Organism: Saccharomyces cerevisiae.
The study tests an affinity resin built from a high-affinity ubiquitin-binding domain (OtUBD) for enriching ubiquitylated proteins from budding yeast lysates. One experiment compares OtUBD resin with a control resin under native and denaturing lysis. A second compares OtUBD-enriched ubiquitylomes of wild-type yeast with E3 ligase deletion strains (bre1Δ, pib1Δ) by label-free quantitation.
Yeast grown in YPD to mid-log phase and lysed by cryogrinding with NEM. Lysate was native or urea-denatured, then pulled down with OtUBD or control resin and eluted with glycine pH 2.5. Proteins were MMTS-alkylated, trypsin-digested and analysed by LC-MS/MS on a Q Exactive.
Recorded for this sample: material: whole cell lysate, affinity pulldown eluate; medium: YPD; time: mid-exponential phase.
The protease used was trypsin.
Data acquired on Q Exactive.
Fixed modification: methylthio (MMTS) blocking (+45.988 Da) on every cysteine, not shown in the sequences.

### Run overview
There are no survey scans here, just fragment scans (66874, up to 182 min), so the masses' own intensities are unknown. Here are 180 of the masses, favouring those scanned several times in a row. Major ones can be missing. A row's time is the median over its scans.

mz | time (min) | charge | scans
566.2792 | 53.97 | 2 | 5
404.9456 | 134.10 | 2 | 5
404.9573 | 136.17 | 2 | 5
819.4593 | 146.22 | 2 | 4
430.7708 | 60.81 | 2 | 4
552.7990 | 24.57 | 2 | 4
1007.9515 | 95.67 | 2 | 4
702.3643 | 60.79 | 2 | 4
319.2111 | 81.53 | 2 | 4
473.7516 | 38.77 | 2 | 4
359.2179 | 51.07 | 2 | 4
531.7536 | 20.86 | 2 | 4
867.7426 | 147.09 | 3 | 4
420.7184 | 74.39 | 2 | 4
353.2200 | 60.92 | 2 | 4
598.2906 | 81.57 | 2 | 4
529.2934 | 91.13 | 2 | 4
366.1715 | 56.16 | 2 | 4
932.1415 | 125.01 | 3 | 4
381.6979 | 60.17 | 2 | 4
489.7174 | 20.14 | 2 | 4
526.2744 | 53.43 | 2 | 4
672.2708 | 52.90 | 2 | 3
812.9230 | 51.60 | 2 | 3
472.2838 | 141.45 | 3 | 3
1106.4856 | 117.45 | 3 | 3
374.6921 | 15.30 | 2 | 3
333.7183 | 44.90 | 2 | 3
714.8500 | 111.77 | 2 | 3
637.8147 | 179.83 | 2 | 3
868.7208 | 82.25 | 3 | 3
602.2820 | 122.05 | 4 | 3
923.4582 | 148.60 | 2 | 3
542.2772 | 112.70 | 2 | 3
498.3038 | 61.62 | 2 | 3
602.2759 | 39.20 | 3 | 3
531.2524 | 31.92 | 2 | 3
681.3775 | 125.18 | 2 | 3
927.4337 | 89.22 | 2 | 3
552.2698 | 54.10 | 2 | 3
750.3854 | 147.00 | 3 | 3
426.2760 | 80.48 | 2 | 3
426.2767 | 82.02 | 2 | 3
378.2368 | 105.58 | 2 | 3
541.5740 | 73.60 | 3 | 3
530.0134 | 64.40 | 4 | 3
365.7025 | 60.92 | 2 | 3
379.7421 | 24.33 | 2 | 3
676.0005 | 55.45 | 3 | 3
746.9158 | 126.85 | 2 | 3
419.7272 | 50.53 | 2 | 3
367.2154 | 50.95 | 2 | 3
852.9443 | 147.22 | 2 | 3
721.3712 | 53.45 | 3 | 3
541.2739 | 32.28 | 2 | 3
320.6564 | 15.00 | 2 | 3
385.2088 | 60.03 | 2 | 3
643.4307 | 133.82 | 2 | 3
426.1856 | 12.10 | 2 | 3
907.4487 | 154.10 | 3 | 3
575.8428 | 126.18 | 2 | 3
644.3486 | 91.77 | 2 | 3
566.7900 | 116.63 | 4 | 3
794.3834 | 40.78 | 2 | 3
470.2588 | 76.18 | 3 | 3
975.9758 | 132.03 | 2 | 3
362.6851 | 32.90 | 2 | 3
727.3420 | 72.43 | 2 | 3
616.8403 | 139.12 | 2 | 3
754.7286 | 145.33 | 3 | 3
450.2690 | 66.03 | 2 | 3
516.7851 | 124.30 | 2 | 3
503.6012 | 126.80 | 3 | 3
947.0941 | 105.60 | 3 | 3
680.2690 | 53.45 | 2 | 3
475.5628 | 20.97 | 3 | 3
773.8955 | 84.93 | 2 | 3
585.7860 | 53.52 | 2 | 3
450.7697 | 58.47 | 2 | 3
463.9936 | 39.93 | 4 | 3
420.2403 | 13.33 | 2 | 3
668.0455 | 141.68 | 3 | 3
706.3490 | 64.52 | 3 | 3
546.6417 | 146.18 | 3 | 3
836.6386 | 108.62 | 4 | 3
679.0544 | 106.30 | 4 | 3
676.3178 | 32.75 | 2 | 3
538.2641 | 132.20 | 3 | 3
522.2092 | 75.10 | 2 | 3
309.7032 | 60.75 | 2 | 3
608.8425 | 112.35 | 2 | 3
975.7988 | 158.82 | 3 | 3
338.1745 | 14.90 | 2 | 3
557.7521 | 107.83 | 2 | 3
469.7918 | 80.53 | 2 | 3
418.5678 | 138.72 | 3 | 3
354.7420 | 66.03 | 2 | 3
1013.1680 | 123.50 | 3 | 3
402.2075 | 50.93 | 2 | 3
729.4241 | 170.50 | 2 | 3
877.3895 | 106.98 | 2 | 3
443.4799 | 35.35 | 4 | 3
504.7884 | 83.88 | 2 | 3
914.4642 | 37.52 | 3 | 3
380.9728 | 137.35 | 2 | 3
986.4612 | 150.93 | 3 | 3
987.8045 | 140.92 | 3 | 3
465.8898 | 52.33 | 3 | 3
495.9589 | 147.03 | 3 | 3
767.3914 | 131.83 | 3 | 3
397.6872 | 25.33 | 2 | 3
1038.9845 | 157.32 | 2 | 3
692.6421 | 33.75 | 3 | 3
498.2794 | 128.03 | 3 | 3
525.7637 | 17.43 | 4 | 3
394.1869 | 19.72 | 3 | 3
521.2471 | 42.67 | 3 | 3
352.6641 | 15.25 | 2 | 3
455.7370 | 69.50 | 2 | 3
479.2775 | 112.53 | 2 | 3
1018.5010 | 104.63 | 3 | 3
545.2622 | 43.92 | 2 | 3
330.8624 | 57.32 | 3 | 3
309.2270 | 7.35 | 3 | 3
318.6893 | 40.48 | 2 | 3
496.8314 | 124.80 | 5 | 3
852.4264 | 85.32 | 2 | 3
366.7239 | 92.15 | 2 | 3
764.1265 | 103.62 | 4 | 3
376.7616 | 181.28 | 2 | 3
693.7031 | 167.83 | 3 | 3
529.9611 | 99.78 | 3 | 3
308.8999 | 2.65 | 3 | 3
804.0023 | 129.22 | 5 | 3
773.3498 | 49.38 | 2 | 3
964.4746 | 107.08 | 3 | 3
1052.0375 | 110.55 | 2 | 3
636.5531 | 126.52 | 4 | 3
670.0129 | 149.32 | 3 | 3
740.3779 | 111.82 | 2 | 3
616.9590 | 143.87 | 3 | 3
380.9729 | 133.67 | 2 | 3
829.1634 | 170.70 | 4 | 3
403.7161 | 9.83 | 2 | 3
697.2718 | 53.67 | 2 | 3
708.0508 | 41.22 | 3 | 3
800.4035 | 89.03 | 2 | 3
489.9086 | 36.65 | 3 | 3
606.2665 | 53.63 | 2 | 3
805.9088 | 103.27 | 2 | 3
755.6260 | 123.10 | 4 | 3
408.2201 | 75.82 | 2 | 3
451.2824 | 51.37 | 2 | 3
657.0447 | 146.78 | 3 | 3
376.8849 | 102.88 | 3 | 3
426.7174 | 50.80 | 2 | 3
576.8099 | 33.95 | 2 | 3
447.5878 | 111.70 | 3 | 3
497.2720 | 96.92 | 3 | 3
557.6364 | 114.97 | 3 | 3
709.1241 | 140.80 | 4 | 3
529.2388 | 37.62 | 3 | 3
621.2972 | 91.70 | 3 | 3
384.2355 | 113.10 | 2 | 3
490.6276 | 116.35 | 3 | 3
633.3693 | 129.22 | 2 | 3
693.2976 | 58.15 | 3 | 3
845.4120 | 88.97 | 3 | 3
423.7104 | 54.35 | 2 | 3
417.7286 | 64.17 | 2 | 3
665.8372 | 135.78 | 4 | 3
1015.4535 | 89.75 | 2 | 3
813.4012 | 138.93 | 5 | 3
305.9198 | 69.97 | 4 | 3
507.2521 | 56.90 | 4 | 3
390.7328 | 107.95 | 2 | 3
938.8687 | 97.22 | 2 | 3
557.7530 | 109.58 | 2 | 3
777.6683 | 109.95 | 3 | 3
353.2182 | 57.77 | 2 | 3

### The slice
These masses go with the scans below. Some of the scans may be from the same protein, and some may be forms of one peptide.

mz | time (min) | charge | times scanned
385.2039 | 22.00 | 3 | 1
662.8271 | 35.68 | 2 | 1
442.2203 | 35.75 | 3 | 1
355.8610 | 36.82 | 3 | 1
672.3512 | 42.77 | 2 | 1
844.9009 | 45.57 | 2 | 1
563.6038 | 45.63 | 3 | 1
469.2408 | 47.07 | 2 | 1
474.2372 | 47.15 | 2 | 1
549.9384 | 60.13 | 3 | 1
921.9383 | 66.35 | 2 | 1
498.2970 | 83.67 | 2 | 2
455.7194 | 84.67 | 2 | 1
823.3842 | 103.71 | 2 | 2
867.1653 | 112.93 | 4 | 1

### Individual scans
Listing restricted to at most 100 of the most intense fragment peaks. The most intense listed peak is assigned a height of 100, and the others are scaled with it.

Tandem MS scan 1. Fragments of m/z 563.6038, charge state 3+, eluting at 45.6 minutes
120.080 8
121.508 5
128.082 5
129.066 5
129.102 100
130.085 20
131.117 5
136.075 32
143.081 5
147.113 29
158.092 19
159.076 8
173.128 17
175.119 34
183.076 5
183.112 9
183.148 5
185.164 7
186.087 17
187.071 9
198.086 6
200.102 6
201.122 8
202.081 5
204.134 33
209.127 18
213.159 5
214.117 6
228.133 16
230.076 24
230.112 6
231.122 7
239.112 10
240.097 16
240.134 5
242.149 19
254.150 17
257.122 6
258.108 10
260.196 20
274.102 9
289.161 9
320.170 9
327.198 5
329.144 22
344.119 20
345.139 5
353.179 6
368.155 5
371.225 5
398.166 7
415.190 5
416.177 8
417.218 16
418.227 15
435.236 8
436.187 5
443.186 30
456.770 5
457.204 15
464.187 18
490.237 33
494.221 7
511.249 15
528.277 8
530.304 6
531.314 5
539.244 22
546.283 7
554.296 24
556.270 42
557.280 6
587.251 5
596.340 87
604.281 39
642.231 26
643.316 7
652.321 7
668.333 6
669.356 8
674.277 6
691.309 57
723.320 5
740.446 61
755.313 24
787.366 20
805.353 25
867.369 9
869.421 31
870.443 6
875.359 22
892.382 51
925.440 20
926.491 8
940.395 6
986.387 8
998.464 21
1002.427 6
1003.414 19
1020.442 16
Candidate: INDNVIQSNSNSNNR
Conf.: confident
Source protein: Arrestin-related trafficking adapter 6 (ALY1, P36117)
Ions assigned: 158.092 -> y1-NH3; 175.119 -> y1; 228.133 -> b2; 289.161 -> y2; 329.144 -> int DNV; 344.119 -> int NDN; 443.186 -> int NDNV; 457.204 -> b4; 490.237 -> y4; 528.277 -> a5; 539.244 -> b5-NH3; 556.270 -> b5; 587.251 -> y5-NH3; 604.281 -> y5; 669.356 -> b6; 674.277 -> y6-NH3; 691.309 -> y6; 805.353 -> y7; 875.359 -> y8-NH3; 892.382 -> y8; 1002.427 -> y9-H2O; 1003.414 -> y9-NH3; 1020.442 -> y9

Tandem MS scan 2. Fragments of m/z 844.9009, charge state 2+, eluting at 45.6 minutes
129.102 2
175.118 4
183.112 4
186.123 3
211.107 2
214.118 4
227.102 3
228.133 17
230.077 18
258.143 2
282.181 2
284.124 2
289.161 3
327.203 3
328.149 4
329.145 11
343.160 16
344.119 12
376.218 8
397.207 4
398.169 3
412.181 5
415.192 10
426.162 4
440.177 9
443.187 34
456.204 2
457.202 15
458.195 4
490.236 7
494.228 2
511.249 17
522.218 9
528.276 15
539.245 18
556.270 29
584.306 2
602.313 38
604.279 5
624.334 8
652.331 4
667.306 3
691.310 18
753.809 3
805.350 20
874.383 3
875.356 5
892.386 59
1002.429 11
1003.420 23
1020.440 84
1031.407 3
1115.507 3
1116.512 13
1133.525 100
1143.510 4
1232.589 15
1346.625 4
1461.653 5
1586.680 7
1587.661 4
Same neutral mass as scan 1, in a different charge state and at about the same time. Recurring here: scan 1's y1, y2, y4, y5, y6, y7, y8 and y9.
Candidate: INDNVIQSNSNSNNR
Conf.: confident
Source protein: Arrestin-related trafficking adapter 6 (ALY1, P36117)
Ions assigned: 175.118 -> y1; 186.123 -> int NV-CO; 211.107 -> b2-NH3; 214.118 -> int NV; 228.133 -> b2; 230.077 -> int ND; 289.161 -> y2; 327.203 -> int NVI; 329.145 -> int DNV; 343.160 -> b3; 344.119 -> int NDN; 440.177 -> b4-NH3; 443.187 -> int NDNV; 457.202 -> b4; 490.236 -> y4; 528.276 -> a5; 539.245 -> b5-NH3; 556.270 -> b5; 604.279 -> y5; 652.331 -> b6-NH3; 691.310 -> y6; 805.350 -> y7; 875.356 -> y8-NH3; 892.386 -> y8; 1002.429 -> y9-H2O; 1003.420 -> y9-NH3; 1020.440 -> y9; 1115.507 -> y10-H2O; 1133.525 -> y10; 1232.589 -> y11; 1346.625 -> y12; 1461.653 -> y13

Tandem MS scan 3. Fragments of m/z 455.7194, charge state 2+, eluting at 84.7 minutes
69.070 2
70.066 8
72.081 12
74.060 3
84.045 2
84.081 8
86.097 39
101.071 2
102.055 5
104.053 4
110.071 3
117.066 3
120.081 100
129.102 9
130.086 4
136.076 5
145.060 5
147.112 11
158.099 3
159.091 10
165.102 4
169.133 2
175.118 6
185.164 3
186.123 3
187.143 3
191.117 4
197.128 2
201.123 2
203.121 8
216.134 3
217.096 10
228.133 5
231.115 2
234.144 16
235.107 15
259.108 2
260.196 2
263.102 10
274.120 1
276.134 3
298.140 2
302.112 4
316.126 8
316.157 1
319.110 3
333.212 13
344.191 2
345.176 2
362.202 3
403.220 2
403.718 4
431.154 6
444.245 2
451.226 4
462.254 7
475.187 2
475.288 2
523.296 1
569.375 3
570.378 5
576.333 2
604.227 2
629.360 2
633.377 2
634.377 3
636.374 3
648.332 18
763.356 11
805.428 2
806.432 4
Candidate: FDWEVSK
Conf.: confident
Source protein: Arrestin-related trafficking adapter 6 (ALY1, P36117)
Ions assigned: 72.081 -> imm(V); 84.045 -> imm(E-H2O); 84.081 -> imm(K-NH3); 102.055 -> imm(E); 120.081 -> imm(F); 129.102 -> y1-H2O; 130.086 -> y1-NH3; 147.112 -> y1; 159.091 -> imm(W); 216.134 -> y2-H2O; 234.144 -> y2; 235.107 -> a2; 263.102 -> b2; 274.120 -> int DW-CO; 302.112 -> int DW; 316.126 -> int WE; 316.157 -> y5-NH3²⁺; 333.212 -> y3; 431.154 -> int DWE; 444.245 -> y4-H2O; 462.254 -> y4; 648.332 -> y5; 763.356 -> y6

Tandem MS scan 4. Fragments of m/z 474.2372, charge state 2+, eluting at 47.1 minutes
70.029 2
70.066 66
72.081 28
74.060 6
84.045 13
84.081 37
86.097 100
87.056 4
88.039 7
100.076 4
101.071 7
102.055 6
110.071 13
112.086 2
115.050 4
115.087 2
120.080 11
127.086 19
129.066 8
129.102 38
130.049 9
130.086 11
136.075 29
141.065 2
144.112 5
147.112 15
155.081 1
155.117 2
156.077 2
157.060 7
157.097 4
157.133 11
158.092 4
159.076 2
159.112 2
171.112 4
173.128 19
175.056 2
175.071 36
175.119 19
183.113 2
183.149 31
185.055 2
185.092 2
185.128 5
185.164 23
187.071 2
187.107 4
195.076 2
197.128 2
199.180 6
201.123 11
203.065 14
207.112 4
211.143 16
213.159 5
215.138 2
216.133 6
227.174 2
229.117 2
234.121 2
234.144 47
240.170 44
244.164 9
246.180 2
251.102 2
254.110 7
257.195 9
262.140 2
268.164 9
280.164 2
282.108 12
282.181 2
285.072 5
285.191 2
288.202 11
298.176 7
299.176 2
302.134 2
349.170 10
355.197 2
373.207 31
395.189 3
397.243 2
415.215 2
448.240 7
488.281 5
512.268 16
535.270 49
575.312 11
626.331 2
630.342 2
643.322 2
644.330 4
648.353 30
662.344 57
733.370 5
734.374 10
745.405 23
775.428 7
Candidate: DSPLSVDSK
Conf.: confident
Source protein: Dolichyl-phosphate-mannose--protein mannosyltransferase 4 (PMT4, P46971)
Ions assigned: 70.066 -> imm(P); 72.081 -> imm(V); 84.081 -> imm(K-NH3); 86.097 -> imm(L/I); 88.039 -> a1; 129.102 -> y1-H2O; 130.086 -> y1-NH3; 147.112 -> y1; 157.097 -> int SP-CO; 159.112 -> int SV-CO; 173.128 -> int LS-CO; 175.071 -> a2; 183.113 -> int LS-H2O; 183.149 -> int PL-CO; 185.055 -> b2-H2O; 185.092 -> int SP; 187.107 -> int SV; 201.123 -> int LS; 203.065 -> b2; 211.143 -> int PL; 216.133 -> y2-H2O; 234.144 -> y2; 280.164 -> int SPL-H2O; 282.108 -> b3-H2O; 298.176 -> int SPL; 302.134 -> int SVD; 349.170 -> y3; 373.207 -> y7²⁺; 395.189 -> b4-H2O; 397.243 -> int PLSV; 415.215 -> int LSVD; 448.240 -> y4; 512.268 -> int PLSVD; 535.270 -> y5; 630.342 -> y6-H2O; 648.353 -> y6; 745.405 -> y7

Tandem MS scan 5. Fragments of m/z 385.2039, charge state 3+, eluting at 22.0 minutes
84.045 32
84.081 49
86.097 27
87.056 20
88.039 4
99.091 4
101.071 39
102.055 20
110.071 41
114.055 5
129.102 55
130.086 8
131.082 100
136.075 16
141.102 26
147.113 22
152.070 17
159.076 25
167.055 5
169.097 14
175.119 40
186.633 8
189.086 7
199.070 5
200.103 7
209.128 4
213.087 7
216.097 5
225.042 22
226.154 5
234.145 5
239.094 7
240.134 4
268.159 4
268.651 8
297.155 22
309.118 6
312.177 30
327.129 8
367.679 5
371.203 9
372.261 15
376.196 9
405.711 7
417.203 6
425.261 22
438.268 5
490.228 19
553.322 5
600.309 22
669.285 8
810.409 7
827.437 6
Candidate: SAPAQVTQHSK
Conf.: confident
Source protein: Down-regulator of invasive growth 1 (DIG1, Q03063)
Ions assigned: 84.045 -> imm(Q-NH3); 84.081 -> imm(K-NH3); 101.071 -> imm(Q); 110.071 -> imm(H); 129.102 -> y1-H2O; 130.086 -> y1-NH3; 131.082 -> a2; 147.113 -> y1; 159.076 -> b2; 234.145 -> y2; 240.134 -> int APA; 297.155 -> int PAQ; 371.203 -> y3; 405.711 -> y7-NH3²⁺; 600.309 -> y5; 810.409 -> y7-NH3; 827.437 -> y7

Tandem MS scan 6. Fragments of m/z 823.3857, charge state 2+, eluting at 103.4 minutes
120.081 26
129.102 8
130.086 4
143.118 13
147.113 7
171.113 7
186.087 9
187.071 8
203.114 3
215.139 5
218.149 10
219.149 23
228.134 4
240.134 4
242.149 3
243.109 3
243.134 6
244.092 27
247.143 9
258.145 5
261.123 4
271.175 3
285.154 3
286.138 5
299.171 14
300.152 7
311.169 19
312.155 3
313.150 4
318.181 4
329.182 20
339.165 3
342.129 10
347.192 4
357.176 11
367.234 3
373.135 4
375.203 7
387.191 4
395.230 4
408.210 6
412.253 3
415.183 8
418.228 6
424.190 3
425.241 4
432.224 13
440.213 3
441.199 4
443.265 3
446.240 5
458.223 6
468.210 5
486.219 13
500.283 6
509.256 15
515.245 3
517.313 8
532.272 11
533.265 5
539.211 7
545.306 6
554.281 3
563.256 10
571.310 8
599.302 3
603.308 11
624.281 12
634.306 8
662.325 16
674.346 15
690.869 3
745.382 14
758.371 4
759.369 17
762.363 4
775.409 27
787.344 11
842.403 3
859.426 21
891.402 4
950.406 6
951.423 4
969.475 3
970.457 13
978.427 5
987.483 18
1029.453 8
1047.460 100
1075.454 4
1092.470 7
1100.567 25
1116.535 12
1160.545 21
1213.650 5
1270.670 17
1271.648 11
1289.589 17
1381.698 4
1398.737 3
Candidate: ADGIELPYYDTSSSK
Conf.: confident
Source protein: Arrestin-related trafficking adapter 6 (ALY1, P36117)
Ions assigned: 129.102 -> y1-H2O; 130.086 -> y1-NH3; 147.113 -> y1; 187.071 -> b2; 244.092 -> b3; 286.138 -> int DGI; 329.182 -> a4; 339.165 -> b4-H2O; 357.176 -> b4; 408.210 -> y4; 415.183 -> int DGIE; 458.223 -> a5; 468.210 -> b5-H2O; 486.219 -> b5; 509.256 -> y5; 539.211 -> int PYYD; 571.310 -> a6; 599.302 -> b6; 624.281 -> y6; 787.344 -> y7; 859.426 -> b8; 950.406 -> y8; 1029.453 -> y9-H2O; 1047.460 -> y9; 1160.545 -> y10; 1289.589 -> y11

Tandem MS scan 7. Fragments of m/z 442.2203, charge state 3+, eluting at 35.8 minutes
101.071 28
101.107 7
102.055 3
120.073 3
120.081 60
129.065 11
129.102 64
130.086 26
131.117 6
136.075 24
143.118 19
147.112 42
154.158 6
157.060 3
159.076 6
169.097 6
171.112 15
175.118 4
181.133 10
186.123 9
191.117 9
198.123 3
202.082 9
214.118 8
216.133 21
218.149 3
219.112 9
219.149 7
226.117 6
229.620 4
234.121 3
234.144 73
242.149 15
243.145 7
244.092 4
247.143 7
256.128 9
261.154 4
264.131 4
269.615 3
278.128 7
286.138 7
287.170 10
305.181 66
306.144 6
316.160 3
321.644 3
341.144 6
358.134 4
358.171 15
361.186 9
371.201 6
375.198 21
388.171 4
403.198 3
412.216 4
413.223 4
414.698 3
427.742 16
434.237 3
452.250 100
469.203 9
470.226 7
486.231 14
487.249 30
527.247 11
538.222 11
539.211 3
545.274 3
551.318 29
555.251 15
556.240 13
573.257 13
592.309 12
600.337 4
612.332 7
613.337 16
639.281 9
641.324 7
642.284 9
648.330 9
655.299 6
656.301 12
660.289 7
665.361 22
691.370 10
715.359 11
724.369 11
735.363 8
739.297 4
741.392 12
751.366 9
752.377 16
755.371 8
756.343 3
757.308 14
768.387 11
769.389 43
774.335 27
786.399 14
Candidate: KNDQSSNVFASK
Conf.: confident
Source protein: Arrestin-related trafficking adapter 6 (ALY1, P36117)
Ions assigned: 101.071 -> imm(Q); 101.107 -> a1; 120.081 -> imm(F); 129.102 -> y1-H2O; 130.086 -> y1-NH3; 147.112 -> y1; 159.076 -> int AS; 186.123 -> int NV-CO; 191.117 -> int FA-CO; 202.082 -> int SN; 214.118 -> int NV; 216.133 -> y2-H2O; 219.112 -> int FA; 219.149 -> int VF-CO; 226.117 -> b2-NH3; 234.144 -> y2; 243.145 -> b2; 244.092 -> int DQ; 247.143 -> int VF; 278.128 -> b5-H2O²⁺; 287.170 -> y3-H2O; 305.181 -> y3; 306.144 -> int FAS; 321.644 -> b6-H2O²⁺; 341.144 -> b3-NH3; 358.134 -> int NDQ; 358.171 -> b3; 361.186 -> int NVF; 434.237 -> y4-H2O; 452.250 -> y4; 469.203 -> b4-NH3; 486.231 -> b4; 551.318 -> y5; 555.251 -> b5-H2O; 556.240 -> b5-NH3; 573.257 -> b5; 642.284 -> b6-H2O; 648.330 -> y6-NH3; 660.289 -> b6; 665.361 -> y6; 735.363 -> y7-NH3; 757.308 -> b7-NH3; 774.335 -> b7

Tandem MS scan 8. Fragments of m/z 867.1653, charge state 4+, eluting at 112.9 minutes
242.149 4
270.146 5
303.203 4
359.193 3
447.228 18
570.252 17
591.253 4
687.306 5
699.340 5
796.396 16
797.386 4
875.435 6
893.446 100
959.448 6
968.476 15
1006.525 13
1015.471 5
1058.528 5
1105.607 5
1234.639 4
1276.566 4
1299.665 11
Candidate: ISSAGQQVTGYTHPDFNNQWEVLPPHGSDVGK
Conf.: probable
Source protein: Dolichyl-phosphate-mannose--protein mannosyltransferase 4 (PMT4, P46971)
Ions assigned: 270.146 -> b3-H2O; 303.203 -> y3; 359.193 -> b4; 447.228 -> y9²⁺; 591.253 -> int PPHGSD; 699.340 -> y7; 796.396 -> y8; 875.435 -> y9-H2O; 893.446 -> y9; 959.448 -> b18²⁺; 1006.525 -> y10; 1105.607 -> y11; 1234.639 -> y12

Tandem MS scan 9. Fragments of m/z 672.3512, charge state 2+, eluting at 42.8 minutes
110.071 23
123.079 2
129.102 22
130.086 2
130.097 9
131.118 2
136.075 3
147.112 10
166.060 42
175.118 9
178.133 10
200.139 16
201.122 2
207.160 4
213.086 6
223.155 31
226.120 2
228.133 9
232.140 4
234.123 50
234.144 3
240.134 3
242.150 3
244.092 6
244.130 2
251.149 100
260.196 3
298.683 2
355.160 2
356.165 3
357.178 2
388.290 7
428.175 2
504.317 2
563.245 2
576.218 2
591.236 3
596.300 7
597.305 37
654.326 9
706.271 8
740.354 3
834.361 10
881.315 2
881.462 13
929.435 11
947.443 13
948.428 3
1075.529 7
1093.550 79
Candidate: LHPDTNYDKIK
Conf.: confident
Source protein: Arrestin-related trafficking adapter 6 (ALY1, P36117)
Ions assigned: 110.071 -> imm(H); 129.102 -> y1-H2O; 130.086 -> y1-NH3; 136.075 -> imm(Y); 147.112 -> y1; 213.086 -> int PD; 223.155 -> a2; 244.130 -> int DK; 251.149 -> b2; 260.196 -> y2; 388.290 -> y3; 428.175 -> int PDTN; 591.236 -> int PDTNY; 881.462 -> y7; 1075.529 -> y9-H2O; 1093.550 -> y9

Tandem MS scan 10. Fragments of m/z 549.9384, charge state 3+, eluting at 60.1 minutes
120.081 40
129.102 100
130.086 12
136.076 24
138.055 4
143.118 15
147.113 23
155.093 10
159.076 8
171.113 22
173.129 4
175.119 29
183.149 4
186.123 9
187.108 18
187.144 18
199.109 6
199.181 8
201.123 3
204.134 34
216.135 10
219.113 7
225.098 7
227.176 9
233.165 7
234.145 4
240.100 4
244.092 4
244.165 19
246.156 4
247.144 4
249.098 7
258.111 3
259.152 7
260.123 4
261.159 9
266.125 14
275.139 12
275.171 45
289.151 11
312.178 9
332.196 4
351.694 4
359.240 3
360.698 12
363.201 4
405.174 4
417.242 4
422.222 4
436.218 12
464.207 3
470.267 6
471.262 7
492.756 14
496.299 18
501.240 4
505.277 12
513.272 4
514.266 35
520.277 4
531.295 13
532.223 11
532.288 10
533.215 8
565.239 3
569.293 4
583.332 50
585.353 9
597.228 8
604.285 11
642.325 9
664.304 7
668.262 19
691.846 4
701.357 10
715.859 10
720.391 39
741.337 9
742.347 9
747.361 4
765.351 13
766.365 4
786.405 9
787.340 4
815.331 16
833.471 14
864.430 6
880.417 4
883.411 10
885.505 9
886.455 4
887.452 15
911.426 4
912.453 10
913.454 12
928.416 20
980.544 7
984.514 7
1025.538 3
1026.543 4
Candidate: HQDTDAFLHSHLAR
Conf.: confident
Source protein: Dolichyl-phosphate-mannose--protein mannosyltransferase 4 (PMT4, P46971)
Ions assigned: 120.081 -> imm(F); 175.119 -> y1; 246.156 -> y2; 249.098 -> b2-NH3; 266.125 -> b2; 332.196 -> int AFL; 351.694 -> y6-H2O²⁺; 359.240 -> y3; 360.698 -> y6²⁺; 417.242 -> y7²⁺; 496.299 -> y4; 583.332 -> y5; 597.228 -> b5; 668.262 -> b6; 691.846 -> y12²⁺; 720.391 -> y6; 747.361 -> y13-NH3²⁺; 787.340 -> a7; 815.331 -> b7; 833.471 -> y7; 928.416 -> b8; 980.544 -> y8

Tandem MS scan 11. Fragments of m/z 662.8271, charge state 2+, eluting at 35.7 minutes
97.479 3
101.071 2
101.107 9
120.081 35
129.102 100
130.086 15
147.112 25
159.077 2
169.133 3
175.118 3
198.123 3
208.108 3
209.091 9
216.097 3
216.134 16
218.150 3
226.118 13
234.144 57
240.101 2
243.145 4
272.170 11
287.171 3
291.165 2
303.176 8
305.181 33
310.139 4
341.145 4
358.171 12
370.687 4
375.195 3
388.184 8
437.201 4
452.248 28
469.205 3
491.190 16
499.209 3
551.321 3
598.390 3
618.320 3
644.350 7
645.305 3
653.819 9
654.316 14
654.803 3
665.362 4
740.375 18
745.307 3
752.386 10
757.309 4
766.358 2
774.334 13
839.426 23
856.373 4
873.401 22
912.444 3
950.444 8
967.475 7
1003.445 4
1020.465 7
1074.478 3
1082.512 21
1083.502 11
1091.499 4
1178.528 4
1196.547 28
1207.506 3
The same neutral mass as scan 7, at another charge and at about the same time. Recurring here: scan 7's b3, b7, y1, y2, y3, y4, y5 and y6.
Candidate: KNDQSSNVFASK
Conf.: confident
Source protein: Arrestin-related trafficking adapter 6 (ALY1, P36117)
Ions assigned: 101.071 -> imm(Q); 101.107 -> a1; 120.081 -> imm(F); 129.102 -> y1-H2O; 130.086 -> y1-NH3; 147.112 -> y1; 159.077 -> int AS; 216.097 -> int QS; 216.134 -> y2-H2O; 226.118 -> b2-NH3; 234.144 -> y2; 243.145 -> b2; 287.171 -> y3-H2O; 305.181 -> y3; 341.145 -> b3-NH3; 358.171 -> b3; 388.184 -> int SSNV; 437.201 -> b8²⁺; 452.248 -> y4; 469.205 -> b4-NH3; 551.321 -> y5; 653.819 -> precursor-H2O²⁺; 654.316 -> precursor-NH3²⁺; 665.362 -> y6; 752.386 -> y7; 757.309 -> b7-NH3; 774.334 -> b7; 839.426 -> y8; 856.373 -> b8-NH3; 873.401 -> b8; 950.444 -> y9-NH3; 967.475 -> y9; 1003.445 -> b9-NH3; 1020.465 -> b9; 1074.478 -> b10-NH3; 1082.512 -> y10; 1091.499 -> b10; 1178.528 -> b11; 1196.547 -> y11

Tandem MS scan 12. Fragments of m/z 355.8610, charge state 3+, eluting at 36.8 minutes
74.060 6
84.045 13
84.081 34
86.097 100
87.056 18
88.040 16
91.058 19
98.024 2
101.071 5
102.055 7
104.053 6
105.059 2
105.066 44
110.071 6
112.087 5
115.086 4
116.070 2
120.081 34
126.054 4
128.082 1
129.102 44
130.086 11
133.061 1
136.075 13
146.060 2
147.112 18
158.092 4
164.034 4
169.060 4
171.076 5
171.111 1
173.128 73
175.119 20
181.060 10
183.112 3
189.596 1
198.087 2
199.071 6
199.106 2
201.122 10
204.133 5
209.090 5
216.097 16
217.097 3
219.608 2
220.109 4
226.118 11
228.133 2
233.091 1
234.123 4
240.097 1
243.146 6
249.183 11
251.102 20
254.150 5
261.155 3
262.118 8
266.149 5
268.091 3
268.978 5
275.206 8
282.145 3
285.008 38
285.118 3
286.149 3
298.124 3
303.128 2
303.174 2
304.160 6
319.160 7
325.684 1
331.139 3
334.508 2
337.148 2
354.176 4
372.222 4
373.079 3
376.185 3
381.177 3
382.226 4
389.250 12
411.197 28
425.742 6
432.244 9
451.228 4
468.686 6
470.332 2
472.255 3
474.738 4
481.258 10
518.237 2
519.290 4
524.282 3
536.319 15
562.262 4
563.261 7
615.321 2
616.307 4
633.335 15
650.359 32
Candidate: SQSLNFNKK
Conf.: confident
Source protein: Arrestin-related trafficking adapter 6 (ALY1, P36117)
Ions assigned: 74.060 -> y1²⁺; 84.045 -> imm(Q-NH3); 84.081 -> imm(K-NH3); 86.097 -> imm(L/I); 87.056 -> imm(N); 101.071 -> imm(Q); 120.081 -> imm(F); 129.102 -> y1-H2O; 130.086 -> y1-NH3; 147.112 -> y1; 198.087 -> b2-H2O; 199.071 -> b2-NH3; 216.097 -> b2; 275.206 -> y2; 285.118 -> b3-H2O; 303.128 -> b3; 325.684 -> y5²⁺; 372.222 -> y3-NH3; 382.226 -> y6²⁺; 389.250 -> y3; 425.742 -> y7²⁺; 451.228 -> b8-H2O²⁺; 481.258 -> y8-NH3²⁺; 519.290 -> y4-NH3; 536.319 -> y4; 633.335 -> y5-NH3; 650.359 -> y5

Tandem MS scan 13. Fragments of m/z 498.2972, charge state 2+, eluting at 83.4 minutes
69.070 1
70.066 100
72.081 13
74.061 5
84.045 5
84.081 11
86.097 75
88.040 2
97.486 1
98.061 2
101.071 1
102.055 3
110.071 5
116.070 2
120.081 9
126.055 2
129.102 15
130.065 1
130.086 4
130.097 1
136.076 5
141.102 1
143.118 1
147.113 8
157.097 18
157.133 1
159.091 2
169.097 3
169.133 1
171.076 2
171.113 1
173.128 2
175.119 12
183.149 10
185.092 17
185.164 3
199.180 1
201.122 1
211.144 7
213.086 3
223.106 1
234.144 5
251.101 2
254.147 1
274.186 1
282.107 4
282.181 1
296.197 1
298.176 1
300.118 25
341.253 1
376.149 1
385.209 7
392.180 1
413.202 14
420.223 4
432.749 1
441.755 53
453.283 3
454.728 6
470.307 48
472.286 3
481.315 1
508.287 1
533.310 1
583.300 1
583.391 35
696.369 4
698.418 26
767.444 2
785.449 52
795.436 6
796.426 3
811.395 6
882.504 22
Candidate: IPSDLPVVR
Conf.: confident
Source protein: Arrestin-related trafficking adapter 6 (ALY1, P36117)
Ions assigned: 70.066 -> imm(P); 72.081 -> imm(V); 86.097 -> imm(L/I); 88.040 -> imm(D); 157.097 -> int PS-CO; 175.119 -> y1; 183.149 -> a2; 185.092 -> int PS; 211.144 -> b2; 274.186 -> y2; 282.107 -> int PSD-H2O; 296.197 -> int PVV; 298.176 -> b3; 300.118 -> int PSD; 385.209 -> a4; 413.202 -> b4; 432.749 -> y8-H2O²⁺; 441.755 -> y8²⁺; 453.283 -> y4-NH3; 470.307 -> y4; 583.391 -> y5; 698.418 -> y6; 767.444 -> y7-H2O; 785.449 -> y7; 882.504 -> y8

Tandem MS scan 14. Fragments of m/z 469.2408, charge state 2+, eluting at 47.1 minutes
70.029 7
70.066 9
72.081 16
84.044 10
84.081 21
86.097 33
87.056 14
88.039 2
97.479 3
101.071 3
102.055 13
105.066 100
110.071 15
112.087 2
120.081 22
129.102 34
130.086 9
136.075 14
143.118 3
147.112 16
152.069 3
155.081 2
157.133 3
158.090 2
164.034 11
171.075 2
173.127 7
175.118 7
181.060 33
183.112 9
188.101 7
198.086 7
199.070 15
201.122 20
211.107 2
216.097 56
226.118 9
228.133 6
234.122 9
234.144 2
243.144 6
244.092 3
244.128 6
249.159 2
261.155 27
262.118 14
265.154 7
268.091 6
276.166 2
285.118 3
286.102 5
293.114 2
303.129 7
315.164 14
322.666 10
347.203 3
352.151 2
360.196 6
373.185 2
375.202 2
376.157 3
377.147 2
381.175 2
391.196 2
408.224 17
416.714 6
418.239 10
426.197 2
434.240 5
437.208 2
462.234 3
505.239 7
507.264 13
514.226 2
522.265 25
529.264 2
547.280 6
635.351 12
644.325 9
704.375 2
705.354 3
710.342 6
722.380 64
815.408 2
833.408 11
Compared with scan 12, the neutral mass is about 128.09 Da lighter. Shared peaks include scan 12's b2, b3 and y1. Moved by the same mass: that scan's y3 to 261.155 (y2 here), y4 to 408.224 (y3 here), y5 to 522.265 (y4 here).
Candidate: SQSLNFNK
Conf.: confident
Source protein: Arrestin-related trafficking adapter 6 (ALY1, P36117)
Ions assigned: 84.044 -> imm(Q-NH3); 84.081 -> imm(K-NH3); 86.097 -> imm(L/I); 87.056 -> imm(N); 101.071 -> imm(Q); 120.081 -> imm(F); 129.102 -> y1-H2O; 130.086 -> y1-NH3; 147.112 -> y1; 173.127 -> int SL-CO; 183.112 -> int SL-H2O; 188.101 -> a2; 198.086 -> b2-H2O; 199.070 -> b2-NH3; 201.122 -> int SL; 216.097 -> b2; 228.133 -> int LN; 234.122 -> int NF-CO; 243.144 -> y2-H2O; 244.128 -> y2-NH3; 261.155 -> y2; 262.118 -> int NF; 285.118 -> b3-H2O; 286.102 -> b3-NH3; 303.129 -> b3; 315.164 -> int SLN; 375.202 -> int LNF; 376.157 -> int NFN; 391.196 -> y3-NH3; 408.224 -> y3; 416.714 -> y7-H2O²⁺; 462.234 -> int SLNF; 505.239 -> y4-NH3; 522.265 -> y4; 635.351 -> y5; 704.375 -> y6-H2O; 705.354 -> y6-NH3; 722.380 -> y6; 833.408 -> y7-NH3

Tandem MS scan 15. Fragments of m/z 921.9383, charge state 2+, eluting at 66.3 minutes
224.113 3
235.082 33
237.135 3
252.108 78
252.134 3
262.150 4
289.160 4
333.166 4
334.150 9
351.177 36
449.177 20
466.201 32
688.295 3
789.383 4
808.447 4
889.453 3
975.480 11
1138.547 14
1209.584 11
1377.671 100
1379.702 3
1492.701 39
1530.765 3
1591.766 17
Candidate: NHVDPAAYSVNVASENR
Conf.: confident
Source protein: Arrestin-related trafficking adapter 6 (ALY1, P36117)
Ions assigned: 224.113 -> a2; 235.082 -> b2-NH3; 237.135 -> int HV; 252.108 -> b2; 289.160 -> y2; 333.166 -> b3-H2O; 334.150 -> b3-NH3; 351.177 -> b3; 449.177 -> b4-NH3; 466.201 -> b4; 789.383 -> y7; 975.480 -> y9; 1138.547 -> y10; 1209.584 -> y11; 1377.671 -> y13; 1492.701 -> y14; 1591.766 -> y15

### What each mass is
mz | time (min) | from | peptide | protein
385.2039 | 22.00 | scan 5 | SAPAQVTQHSK | DIG1
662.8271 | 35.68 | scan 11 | KNDQSSNVFASK | ALY1
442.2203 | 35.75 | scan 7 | KNDQSSNVFASK | ALY1
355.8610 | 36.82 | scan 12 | SQSLNFNKK | ALY1
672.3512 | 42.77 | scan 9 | LHPDTNYDKIK | ALY1
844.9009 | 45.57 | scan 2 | INDNVIQSNSNSNNR | ALY1
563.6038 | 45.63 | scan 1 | INDNVIQSNSNSNNR | ALY1
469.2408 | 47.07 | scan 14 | SQSLNFNK | ALY1
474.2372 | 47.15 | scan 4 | DSPLSVDSK | PMT4
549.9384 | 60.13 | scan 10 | HQDTDAFLHSHLAR | PMT4
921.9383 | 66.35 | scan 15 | NHVDPAAYSVNVASENR | ALY1
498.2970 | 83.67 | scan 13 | IPSDLPVVR | ALY1
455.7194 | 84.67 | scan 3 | FDWEVSK | ALY1
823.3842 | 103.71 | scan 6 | ADGIELPYYDTSSSK | ALY1
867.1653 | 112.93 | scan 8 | ISSAGQQVTGYTHPDFNNQWEVLPPHGSDVGK | PMT4

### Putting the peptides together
- Scans 1, 2, 3, 6, 7, 9, 11, 12, 13, 14 and 15: 9 peptides of Arrestin-related trafficking adapter 6 (ALY1, P36117). These scans cover residues 473-483, 583-591, 608-619, 692-706, 822-830, 836-850 and 878-901 of its 915 residues.
- Scans 4, 8 and 10: 3 peptides of Dolichyl-phosphate-mannose--protein mannosyltransferase 4 (PMT4, P46971). These scans cover residues 324-332, 344-357 and 367-398 of its 762 residues.